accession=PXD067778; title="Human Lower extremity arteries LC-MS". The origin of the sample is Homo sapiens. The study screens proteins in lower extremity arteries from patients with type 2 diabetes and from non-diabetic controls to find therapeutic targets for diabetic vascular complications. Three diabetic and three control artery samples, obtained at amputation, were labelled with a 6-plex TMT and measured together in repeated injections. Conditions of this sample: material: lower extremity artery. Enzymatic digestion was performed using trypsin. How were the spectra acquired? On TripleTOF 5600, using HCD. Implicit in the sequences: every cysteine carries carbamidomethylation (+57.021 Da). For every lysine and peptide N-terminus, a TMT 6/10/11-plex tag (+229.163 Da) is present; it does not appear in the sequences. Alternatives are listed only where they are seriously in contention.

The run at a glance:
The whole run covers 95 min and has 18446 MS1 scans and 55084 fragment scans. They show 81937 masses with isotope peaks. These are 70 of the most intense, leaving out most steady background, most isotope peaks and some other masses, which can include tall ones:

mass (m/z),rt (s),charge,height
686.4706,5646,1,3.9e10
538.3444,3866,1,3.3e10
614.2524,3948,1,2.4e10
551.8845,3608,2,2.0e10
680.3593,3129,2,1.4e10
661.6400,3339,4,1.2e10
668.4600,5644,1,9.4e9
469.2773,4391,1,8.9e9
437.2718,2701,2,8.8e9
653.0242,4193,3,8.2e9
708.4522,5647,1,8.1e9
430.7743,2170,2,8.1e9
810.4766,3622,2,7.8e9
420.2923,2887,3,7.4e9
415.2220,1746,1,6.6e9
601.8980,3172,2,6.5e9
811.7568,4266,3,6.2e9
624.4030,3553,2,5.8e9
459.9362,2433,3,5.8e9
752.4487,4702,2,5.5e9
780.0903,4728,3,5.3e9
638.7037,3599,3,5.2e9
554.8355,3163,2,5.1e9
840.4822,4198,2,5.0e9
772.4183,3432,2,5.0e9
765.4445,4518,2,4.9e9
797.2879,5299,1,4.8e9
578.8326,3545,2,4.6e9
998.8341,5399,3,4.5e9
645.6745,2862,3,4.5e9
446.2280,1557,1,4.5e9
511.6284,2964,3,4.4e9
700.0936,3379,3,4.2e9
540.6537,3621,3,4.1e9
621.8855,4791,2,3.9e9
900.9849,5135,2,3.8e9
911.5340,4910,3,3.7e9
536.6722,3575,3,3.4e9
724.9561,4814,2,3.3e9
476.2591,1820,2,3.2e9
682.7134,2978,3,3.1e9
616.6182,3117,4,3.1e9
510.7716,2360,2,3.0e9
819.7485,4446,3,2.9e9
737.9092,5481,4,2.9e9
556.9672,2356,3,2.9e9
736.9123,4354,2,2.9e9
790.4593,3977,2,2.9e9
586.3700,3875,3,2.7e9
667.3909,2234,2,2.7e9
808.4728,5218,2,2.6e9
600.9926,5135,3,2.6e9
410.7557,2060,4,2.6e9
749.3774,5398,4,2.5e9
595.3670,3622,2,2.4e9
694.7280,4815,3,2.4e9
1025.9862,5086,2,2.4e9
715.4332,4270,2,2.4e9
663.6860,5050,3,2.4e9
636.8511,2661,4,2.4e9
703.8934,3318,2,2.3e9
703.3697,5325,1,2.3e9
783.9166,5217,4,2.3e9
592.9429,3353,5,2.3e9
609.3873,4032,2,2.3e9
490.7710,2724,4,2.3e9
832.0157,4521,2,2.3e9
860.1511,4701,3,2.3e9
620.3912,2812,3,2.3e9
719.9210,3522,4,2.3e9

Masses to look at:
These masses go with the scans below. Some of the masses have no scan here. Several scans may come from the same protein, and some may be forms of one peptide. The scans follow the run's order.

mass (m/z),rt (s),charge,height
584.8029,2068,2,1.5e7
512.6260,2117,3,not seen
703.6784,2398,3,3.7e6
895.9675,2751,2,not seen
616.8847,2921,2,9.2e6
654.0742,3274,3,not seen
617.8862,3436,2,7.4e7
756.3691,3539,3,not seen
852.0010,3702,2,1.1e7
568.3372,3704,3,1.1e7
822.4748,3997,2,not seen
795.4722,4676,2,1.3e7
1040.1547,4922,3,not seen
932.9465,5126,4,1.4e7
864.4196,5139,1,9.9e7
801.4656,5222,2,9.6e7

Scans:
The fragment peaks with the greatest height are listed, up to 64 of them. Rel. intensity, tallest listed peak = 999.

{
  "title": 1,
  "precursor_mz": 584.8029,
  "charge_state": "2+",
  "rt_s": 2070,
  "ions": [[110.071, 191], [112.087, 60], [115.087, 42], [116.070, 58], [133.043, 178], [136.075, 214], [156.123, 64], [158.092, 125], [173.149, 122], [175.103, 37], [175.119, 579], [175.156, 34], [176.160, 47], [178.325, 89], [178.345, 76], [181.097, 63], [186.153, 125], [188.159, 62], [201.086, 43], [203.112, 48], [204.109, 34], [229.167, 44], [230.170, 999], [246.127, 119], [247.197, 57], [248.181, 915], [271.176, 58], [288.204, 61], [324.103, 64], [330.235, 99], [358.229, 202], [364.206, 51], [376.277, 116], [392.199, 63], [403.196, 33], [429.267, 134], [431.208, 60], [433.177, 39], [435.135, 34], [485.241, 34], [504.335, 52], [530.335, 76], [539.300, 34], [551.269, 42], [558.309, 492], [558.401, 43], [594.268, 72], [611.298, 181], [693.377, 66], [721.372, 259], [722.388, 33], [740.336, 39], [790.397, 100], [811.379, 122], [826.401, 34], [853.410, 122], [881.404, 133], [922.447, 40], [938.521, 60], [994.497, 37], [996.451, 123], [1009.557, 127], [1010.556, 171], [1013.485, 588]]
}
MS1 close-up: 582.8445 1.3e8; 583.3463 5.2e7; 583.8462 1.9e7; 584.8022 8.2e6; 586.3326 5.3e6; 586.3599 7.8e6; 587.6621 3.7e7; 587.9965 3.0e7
Peptide: QAEYCIR 99%
From: Alpha-actinin-3 (ACTN3, Q08043)
Matched peaks:
R-NH3 immonium	112.09
C(cam) immonium	133.04
Y immonium	136.08
y1-NH3	158.09
y1	175.12
cleaved tag	230.17
y2-NH3	271.18
y2	288.20
a1	330.24
b1	358.23
b2	429.27
y3-NH3	431.21
b3	558.31
y4-NH3	594.27
y4	611.30
a4	693.38
b4	721.37
y5	740.34
y6	811.38
a5	853.41
b5	881.40
b6	994.50

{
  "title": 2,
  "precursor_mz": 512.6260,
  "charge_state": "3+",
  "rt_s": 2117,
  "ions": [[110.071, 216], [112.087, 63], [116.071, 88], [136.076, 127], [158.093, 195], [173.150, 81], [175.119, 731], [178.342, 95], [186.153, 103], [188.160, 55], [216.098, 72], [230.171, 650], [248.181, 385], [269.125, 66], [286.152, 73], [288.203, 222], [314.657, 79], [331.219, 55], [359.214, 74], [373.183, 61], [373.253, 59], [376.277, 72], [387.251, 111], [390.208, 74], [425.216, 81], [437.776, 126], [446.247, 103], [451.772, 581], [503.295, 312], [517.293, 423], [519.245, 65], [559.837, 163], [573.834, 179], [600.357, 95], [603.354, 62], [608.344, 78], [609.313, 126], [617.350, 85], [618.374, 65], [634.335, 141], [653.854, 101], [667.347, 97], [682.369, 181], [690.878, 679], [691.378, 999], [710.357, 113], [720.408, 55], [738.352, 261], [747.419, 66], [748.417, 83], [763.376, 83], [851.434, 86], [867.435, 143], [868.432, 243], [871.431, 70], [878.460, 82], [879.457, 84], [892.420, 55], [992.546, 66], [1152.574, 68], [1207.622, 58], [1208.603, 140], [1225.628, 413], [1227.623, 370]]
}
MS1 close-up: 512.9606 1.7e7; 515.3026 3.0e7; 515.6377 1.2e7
Peptide: GKEEMLSQR 99%
From: Alpha-actinin-3 (ACTN3, Q08043)
Matched peaks:
R-NH3 immonium	112.09
y1-NH3	158.09
y1	175.12
cleaved tag	230.17
y2-NH3	286.15
y3-NH3	373.18
b3 2+	387.25
y3	390.21
b4 2+	451.77
y4	503.30
b5 2+	517.29
b6 2+	573.83
b7-H2O 2+	608.34
b7 2+	617.35
y5	634.34
y6	763.38
y7	892.42

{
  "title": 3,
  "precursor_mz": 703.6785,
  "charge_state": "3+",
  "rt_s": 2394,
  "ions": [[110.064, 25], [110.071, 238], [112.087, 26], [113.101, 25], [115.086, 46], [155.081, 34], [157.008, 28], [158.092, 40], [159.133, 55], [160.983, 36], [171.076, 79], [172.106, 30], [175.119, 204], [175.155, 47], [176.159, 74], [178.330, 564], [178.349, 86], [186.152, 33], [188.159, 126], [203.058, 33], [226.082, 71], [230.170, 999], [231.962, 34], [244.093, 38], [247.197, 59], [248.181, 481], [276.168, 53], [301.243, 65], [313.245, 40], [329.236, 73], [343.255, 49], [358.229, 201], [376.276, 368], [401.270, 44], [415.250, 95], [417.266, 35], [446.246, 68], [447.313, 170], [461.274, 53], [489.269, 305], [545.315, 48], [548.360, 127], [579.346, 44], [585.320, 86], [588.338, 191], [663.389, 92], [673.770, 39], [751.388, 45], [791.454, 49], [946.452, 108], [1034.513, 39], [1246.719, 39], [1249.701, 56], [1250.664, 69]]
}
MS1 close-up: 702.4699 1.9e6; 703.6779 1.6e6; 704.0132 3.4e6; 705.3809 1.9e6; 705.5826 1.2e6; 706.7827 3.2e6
Peptide: QMVNEDEENQDTAK 99%
From: Nexilin (NEXN, Q0ZGT2)
Matched peaks:
cleaved tag	230.17
b1	358.23
y1	376.28
y2	447.31
a2	461.27
b2	489.27
y3	548.36
b3	588.34
y4	663.39
b6	946.45

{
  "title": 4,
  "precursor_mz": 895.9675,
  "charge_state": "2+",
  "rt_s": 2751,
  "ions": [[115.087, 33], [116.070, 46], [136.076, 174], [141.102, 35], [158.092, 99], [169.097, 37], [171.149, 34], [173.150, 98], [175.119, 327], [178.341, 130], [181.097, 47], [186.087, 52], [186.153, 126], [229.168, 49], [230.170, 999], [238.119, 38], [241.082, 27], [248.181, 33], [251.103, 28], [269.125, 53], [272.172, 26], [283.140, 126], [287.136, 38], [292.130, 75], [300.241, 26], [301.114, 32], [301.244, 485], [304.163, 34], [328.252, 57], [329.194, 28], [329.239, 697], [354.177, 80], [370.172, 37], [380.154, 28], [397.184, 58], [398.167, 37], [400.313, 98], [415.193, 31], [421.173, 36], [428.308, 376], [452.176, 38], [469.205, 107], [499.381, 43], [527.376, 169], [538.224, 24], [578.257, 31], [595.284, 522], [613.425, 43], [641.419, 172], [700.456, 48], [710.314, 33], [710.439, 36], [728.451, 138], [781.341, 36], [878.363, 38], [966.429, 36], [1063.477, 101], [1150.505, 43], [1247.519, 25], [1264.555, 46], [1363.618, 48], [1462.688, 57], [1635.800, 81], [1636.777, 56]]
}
Peptide: VVVNSPANADYQER 99%
From: Isoform 2 of LIM domain-binding protein 3 (LDB3, O75112-2)
Matched peaks:
Y immonium	136.08
internal PA-CO	141.10
y1-NH3	158.09
internal PA	169.10
y1	175.12
internal AN	186.09
cleaved tag	230.17
internal PAN	283.14
y2-NH3	287.14
internal YQ	292.13
internal NAD	301.11
a1	301.24
y2	304.16
b1	329.24
internal PANA	354.18
internal NSPA	370.17
a2	400.31
y3-NH3	415.19
internal YQE	421.17
b2	428.31
internal PANAD	469.21
a3	499.38
b3	527.38
y4-NH3	578.26
y4	595.28
a4	613.43
b4	641.42
a5	700.46
y5	710.31
b5-H2O	710.44
b5	728.45
y6	781.34
y7-NH3	878.36
y8	966.43
y9	1063.48
y10	1150.51
y11-NH3	1247.52
y11	1264.56
y12	1363.62
y13	1462.69

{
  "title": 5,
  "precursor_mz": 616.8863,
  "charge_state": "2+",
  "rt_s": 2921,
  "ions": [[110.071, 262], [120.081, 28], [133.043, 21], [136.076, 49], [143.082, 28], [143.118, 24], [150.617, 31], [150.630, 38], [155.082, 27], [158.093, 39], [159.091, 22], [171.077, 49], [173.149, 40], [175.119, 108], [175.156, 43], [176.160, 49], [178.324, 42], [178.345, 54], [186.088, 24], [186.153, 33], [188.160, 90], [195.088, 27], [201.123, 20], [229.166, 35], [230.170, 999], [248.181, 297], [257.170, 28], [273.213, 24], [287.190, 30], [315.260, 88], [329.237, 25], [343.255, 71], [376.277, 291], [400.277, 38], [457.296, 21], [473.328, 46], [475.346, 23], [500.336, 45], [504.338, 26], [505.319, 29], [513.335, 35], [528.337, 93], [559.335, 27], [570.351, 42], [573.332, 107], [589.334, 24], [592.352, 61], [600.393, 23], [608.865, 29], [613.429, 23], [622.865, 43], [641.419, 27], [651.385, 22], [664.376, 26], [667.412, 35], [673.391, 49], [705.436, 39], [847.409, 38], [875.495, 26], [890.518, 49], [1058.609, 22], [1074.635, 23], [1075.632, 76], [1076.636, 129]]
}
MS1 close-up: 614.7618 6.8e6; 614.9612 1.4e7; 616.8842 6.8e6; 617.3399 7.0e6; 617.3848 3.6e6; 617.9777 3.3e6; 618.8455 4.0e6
Peptide: IGQLSEK 98%
From: Nexilin (NEXN, Q0ZGT2) (or a close relative)
Matched peaks:
cleaved tag	230.17
a1	315.26
b1	343.26
y1	376.28
b2	400.28
a3	500.34
y2	505.32
b3	528.34
y3	592.35
a4	613.43
b4	641.42
y4	705.44
y6	890.52

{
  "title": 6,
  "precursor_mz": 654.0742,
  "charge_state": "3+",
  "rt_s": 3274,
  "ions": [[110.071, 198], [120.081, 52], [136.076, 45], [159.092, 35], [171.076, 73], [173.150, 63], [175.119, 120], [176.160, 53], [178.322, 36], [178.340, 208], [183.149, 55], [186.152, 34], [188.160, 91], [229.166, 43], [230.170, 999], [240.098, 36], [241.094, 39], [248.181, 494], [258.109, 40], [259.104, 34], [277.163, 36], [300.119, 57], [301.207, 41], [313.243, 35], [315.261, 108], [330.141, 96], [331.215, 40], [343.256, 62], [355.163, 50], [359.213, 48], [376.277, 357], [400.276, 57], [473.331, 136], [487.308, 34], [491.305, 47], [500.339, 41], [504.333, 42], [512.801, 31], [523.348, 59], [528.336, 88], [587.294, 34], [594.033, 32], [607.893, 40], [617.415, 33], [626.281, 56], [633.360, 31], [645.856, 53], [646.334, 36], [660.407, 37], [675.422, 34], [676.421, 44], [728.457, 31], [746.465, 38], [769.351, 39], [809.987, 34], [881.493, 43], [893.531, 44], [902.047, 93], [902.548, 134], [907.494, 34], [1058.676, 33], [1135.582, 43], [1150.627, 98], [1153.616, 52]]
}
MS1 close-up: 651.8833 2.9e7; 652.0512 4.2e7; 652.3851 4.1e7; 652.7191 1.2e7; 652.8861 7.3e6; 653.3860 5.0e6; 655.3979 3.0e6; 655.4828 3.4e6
Compared with scan 5, this peptide measures about 727.44 Da heavier. Shared peaks include that scan's b1, b2, b3 and y1.
Peptide: IGQLSEKEIQK 99%
From: Nexilin (NEXN, Q0ZGT2)
Matched peaks:
cleaved tag	230.17
a1	315.26
b1	343.26
y1	376.28
b2	400.28
y2-NH3	487.31
a3	500.34
y2	504.33
b3	528.34
y3	617.42
y7 2+	660.41
b5	728.46
y4	746.47

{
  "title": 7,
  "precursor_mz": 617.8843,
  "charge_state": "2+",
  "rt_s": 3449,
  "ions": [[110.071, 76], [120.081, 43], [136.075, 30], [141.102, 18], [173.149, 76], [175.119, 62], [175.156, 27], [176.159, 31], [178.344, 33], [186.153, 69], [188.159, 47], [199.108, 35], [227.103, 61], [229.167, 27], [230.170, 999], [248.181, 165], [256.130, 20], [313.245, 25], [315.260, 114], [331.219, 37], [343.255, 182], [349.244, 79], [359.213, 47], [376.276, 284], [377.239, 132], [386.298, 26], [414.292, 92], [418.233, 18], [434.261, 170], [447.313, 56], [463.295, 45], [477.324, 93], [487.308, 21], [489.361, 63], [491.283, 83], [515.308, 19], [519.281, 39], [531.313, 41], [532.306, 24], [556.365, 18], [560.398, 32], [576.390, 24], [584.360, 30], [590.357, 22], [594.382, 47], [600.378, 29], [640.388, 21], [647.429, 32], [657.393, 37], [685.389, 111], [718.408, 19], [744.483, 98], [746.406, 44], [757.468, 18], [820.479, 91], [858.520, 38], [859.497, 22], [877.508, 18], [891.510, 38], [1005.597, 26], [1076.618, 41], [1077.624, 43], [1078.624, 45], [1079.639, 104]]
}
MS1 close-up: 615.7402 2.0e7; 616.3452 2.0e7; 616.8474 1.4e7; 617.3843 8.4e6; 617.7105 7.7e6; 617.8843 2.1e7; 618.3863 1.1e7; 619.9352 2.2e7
Peptide: FNPSALK 99%
From: Isoform 2 of LIM domain-binding protein 3 (LDB3, O75112-2) (or a close relative)
Matched peaks:
F immonium	120.08
cleaved tag	230.17
internal PSA	256.13
a1	349.24
y1	376.28
b1	377.24
y2	489.36
b2	491.28
y3	560.40
y4	647.43
a5	718.41
y5	744.48
b5	746.41
y6	858.52
b6	859.50

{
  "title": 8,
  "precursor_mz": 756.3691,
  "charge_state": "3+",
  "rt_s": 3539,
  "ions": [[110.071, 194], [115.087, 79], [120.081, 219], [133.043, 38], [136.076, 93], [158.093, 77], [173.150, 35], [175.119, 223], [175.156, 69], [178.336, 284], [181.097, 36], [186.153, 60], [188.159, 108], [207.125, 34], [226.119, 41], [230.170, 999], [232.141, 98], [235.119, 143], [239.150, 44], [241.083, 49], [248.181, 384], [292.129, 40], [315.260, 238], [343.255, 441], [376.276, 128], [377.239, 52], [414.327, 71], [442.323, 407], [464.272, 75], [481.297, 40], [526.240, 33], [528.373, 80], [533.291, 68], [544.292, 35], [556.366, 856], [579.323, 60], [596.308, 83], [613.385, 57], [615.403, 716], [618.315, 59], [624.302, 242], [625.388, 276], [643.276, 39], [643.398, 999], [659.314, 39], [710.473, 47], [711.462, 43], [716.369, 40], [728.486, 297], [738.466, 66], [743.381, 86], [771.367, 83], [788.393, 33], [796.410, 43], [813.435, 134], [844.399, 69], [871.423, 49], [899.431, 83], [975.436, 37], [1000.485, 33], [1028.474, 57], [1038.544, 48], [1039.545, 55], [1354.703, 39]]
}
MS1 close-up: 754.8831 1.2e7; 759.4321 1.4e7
Peptide: not identified

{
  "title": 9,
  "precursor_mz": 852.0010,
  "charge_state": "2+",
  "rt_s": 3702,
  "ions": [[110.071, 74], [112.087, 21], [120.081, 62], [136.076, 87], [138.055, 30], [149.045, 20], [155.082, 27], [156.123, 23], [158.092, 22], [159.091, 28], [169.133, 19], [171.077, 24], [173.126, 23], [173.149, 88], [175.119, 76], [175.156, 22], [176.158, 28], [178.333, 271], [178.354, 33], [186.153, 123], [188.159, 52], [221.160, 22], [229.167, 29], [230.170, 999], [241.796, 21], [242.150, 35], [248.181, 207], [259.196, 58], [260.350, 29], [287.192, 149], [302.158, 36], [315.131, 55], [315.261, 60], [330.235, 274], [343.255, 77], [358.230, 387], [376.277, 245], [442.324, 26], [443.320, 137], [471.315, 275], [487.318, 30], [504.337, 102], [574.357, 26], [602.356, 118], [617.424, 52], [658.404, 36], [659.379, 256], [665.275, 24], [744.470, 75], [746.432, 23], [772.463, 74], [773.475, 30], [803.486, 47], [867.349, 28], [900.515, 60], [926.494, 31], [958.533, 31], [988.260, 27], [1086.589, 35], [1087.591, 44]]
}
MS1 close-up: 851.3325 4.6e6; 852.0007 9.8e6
Peptide: GAIMGIQGEIQK 99%
From: Alpha-actinin-3 (ACTN3, Q08043)
Matched peaks:
cleaved tag	230.17
internal IQ	242.15
a1	259.20
b1	287.19
internal QGE	315.13
a2	330.24
b2	358.23
y1	376.28
a3	443.32
b3	471.32
y2	504.34
a4	574.36
b4	602.36
y3	617.42
b5	659.38
a6	744.47
b6	772.46
y5	803.49
b7	900.52
b9	1086.59
b9 isotope	1087.59

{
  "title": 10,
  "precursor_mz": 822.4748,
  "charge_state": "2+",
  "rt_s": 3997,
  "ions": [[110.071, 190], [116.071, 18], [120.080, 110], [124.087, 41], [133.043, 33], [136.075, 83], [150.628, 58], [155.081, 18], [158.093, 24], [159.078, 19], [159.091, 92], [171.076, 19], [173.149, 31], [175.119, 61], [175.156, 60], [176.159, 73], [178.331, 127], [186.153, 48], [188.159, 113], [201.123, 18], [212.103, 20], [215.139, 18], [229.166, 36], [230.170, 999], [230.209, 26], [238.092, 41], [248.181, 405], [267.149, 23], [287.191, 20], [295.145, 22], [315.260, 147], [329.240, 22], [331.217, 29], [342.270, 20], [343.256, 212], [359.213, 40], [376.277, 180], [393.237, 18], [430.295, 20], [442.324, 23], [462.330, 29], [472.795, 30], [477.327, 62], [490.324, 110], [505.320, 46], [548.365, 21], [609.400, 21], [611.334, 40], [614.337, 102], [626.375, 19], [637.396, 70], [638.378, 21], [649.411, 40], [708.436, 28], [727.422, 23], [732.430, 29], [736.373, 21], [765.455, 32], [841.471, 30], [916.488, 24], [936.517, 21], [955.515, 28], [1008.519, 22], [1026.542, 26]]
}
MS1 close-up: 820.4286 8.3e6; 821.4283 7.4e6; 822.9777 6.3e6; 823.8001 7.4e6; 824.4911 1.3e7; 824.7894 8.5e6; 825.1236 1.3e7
Peptide: IFFAGTETATK 99%
From: Amine oxidase [flavin-containing] A (MAOA, P21397)
Matched peaks:
F immonium	120.08
cleaved tag	230.17
a1	315.26
b1	343.26
y1	376.28
a2	462.33
y2	477.33
b2	490.32
y3	548.37
a3	609.40
b3	637.40
y4	649.41
b4	708.44
b5	765.46
y7	936.52

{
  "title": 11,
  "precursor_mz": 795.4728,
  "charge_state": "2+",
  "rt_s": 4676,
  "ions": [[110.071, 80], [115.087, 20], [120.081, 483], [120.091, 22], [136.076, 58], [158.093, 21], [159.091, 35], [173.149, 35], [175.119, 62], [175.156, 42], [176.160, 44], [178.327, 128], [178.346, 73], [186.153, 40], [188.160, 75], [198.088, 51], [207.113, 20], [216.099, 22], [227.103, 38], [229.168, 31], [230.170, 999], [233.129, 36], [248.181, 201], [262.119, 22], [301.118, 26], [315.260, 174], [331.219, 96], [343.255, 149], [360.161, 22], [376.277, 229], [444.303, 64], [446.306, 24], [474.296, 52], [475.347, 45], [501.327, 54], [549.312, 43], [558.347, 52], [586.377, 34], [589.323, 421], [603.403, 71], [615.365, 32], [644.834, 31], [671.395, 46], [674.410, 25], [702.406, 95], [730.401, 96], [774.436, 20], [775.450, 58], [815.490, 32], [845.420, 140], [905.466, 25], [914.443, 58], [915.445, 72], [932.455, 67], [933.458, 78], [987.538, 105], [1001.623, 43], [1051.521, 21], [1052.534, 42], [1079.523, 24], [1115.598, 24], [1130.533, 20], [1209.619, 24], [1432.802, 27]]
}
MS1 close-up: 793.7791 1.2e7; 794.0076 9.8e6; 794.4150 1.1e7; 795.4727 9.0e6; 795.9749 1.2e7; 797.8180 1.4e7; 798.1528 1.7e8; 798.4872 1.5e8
Peptide: IMDLLGDQVK 99%
From: Amine oxidase [flavin-containing] A (MAOA, P21397)
Matched peaks:
cleaved tag	230.17
a1	315.26
b1	343.26
internal MDL	360.16
y1	376.28
b2	474.30
y2	475.35
y3-NH3	586.38
b3	589.32
y3	603.40
a4	674.41
b4	702.41
y5	775.45
b5	815.49
b7	987.54
y7	1001.62
b8	1115.60

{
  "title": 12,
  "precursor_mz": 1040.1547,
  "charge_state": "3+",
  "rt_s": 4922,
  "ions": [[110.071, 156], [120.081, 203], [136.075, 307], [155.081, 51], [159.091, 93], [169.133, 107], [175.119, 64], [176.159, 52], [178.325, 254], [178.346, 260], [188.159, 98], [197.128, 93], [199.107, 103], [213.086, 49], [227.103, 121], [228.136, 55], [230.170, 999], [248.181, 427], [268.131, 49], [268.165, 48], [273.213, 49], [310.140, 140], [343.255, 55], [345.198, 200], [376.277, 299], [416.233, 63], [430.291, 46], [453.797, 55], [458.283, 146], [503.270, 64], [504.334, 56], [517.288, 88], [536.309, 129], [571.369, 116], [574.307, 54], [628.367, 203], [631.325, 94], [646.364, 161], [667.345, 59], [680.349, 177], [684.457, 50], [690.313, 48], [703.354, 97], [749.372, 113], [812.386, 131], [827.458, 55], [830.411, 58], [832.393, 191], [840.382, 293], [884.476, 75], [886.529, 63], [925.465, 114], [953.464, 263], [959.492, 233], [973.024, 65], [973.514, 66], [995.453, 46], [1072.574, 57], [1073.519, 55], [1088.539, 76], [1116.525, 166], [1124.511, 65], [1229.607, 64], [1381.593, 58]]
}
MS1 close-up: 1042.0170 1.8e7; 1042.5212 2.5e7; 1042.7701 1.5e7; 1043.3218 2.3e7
Peptide: GETYCLYLPETFPEDGGEYMCK picked at isotope +1 99%
From: Nexilin (NEXN, Q0ZGT2)
Matched peaks:
F immonium	120.08
Y immonium	136.08
cleaved tag	230.17
y1	376.28
b2	416.23
b3	517.29
y2	536.31
y3	667.35
b4	680.35
a5	812.39
y4	830.41
b5	840.38
a6	925.47
b6	953.46
a7	1088.54
b7	1116.53
b8	1229.61

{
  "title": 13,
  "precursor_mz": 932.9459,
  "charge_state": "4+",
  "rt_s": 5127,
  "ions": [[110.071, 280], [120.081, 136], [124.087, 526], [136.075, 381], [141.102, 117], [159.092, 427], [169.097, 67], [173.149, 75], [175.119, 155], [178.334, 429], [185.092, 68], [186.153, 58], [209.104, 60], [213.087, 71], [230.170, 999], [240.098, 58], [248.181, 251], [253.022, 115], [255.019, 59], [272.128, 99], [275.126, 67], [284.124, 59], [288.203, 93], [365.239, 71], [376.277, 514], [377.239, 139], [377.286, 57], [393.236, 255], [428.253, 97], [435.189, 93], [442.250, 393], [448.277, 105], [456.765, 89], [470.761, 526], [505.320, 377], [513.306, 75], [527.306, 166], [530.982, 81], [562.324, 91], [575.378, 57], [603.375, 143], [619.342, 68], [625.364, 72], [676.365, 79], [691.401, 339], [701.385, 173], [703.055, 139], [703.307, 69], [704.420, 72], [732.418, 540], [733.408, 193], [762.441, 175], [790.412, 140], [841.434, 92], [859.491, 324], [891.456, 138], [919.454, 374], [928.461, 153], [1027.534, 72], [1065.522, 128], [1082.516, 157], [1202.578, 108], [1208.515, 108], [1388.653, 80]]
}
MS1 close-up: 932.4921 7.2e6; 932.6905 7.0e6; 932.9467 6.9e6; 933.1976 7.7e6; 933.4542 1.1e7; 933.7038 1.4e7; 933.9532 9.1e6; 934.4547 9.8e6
Peptide: FAGGGGGGEYMEQEEDWDRDLLLDPAWEK 99%
From: Alpha-actinin-3 (ACTN3, Q08043)
Matched peaks:
F immonium	120.08
Y immonium	136.08
W immonium	159.09
cleaved tag	230.17
internal DPA	284.12
y1	376.28
b1	377.24
b2	448.28
y2	505.32
b4	562.32
b5	619.34
b6	676.37
y3	691.40
y4	762.44
b8	790.41
y5	859.49
a9	891.46
b9	919.45
b10	1082.52
b20 2+	1208.52

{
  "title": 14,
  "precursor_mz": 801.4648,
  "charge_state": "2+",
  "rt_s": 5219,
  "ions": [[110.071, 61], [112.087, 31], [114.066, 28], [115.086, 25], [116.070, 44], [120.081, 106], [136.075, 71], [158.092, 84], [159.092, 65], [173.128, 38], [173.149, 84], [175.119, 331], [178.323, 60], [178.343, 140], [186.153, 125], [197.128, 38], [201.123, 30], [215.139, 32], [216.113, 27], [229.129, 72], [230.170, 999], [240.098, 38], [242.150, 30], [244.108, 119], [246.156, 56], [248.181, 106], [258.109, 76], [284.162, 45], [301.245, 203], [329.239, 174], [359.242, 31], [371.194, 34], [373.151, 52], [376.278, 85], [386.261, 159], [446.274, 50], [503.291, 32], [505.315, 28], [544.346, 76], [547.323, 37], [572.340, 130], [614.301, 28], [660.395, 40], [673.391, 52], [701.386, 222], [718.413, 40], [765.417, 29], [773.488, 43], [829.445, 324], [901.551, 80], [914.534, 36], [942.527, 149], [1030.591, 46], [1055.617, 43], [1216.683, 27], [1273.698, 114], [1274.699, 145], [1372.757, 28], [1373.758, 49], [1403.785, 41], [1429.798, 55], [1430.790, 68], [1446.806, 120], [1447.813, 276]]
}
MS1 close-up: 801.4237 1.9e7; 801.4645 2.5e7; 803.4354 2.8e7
Peptide: VGWEQLLTSIAR 99%
From: Alpha-actinin-3 (ACTN3, Q08043)
Matched peaks:
R-NH3 immonium	112.09
y1-NH3	158.09
W immonium	159.09
internal SI-CO	173.13
y1	175.12
internal LT-H2O	197.13
internal SI	201.12
internal LT	215.14
internal GW-CO	216.11
y2-NH3	229.13
cleaved tag	230.17
internal EQ-H2O	240.10
internal QL	242.15
internal GW	244.11
y2	246.16
internal EQ	258.11
a1	301.25
b1	329.24
y3	359.24
internal EQL	371.19
internal GWE	373.15
b2	386.26
y4	446.27
a3	544.35
y5	547.32
b3	572.34
y6	660.40
a4	673.39
b4	701.39
y7	773.49
b5	829.45
y8	901.55
a6	914.53
b6	942.53
y9	1030.59
b7	1055.62
y10	1216.68
y11	1273.70
y11 isotope	1274.70

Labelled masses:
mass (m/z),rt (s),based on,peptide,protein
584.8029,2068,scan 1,QAEYCIR,ACTN3
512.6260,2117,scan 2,GKEEMLSQR,ACTN3
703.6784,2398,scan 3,QMVNEDEENQDTAK,NEXN
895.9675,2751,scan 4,VVVNSPANADYQER,LDB3
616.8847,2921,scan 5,IGQLSEK,NEXN (or a close relative)
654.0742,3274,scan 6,IGQLSEKEIQK,NEXN
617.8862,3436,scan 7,FNPSALK,LDB3 (or a close relative)
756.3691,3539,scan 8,unlabelled,-
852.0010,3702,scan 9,GAIMGIQGEIQK,ACTN3
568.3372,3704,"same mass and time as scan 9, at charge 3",GAIMGIQGEIQK,ACTN3
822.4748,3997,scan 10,IFFAGTETATK,MAOA
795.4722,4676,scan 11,IMDLLGDQVK,MAOA
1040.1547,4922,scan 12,GETYCLYLPETFPEDGGEYMCK picked at isotope +1,NEXN
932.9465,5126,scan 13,FAGGGGGGEYMEQEEDWDRDLLLDPAWEK,ACTN3
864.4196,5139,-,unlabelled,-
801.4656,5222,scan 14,VGWEQLLTSIAR,ACTN3

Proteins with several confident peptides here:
- Scans 1, 2, 9, 13 and 14: 5 peptides of Alpha-actinin-3 (ACTN3, Q08043). These scans cover residues 17-45, 426-434, 580-591, 729-740 and 865-871 of its 901 residues.
- Scans 3, 5, 6 and 12: 4 peptides of Nexilin (NEXN, Q0ZGT2). These scans cover residues 287-300, 455-465 and 634-655 of its 675 residues. 1 of the peptides could also come from a close relative.
- Scans 4 and 7: 2 peptides of Isoform 2 of LIM domain-binding protein 3 (LDB3, O75112-2). These scans cover residues 108-128 of its 617 residues. 1 of the peptides could also come from a close relative.
- Scans 10 and 11: 2 peptides of Amine oxidase [flavin-containing] A (MAOA, P21397). These scans cover residues 230-239 and 430-440 of its 527 residues.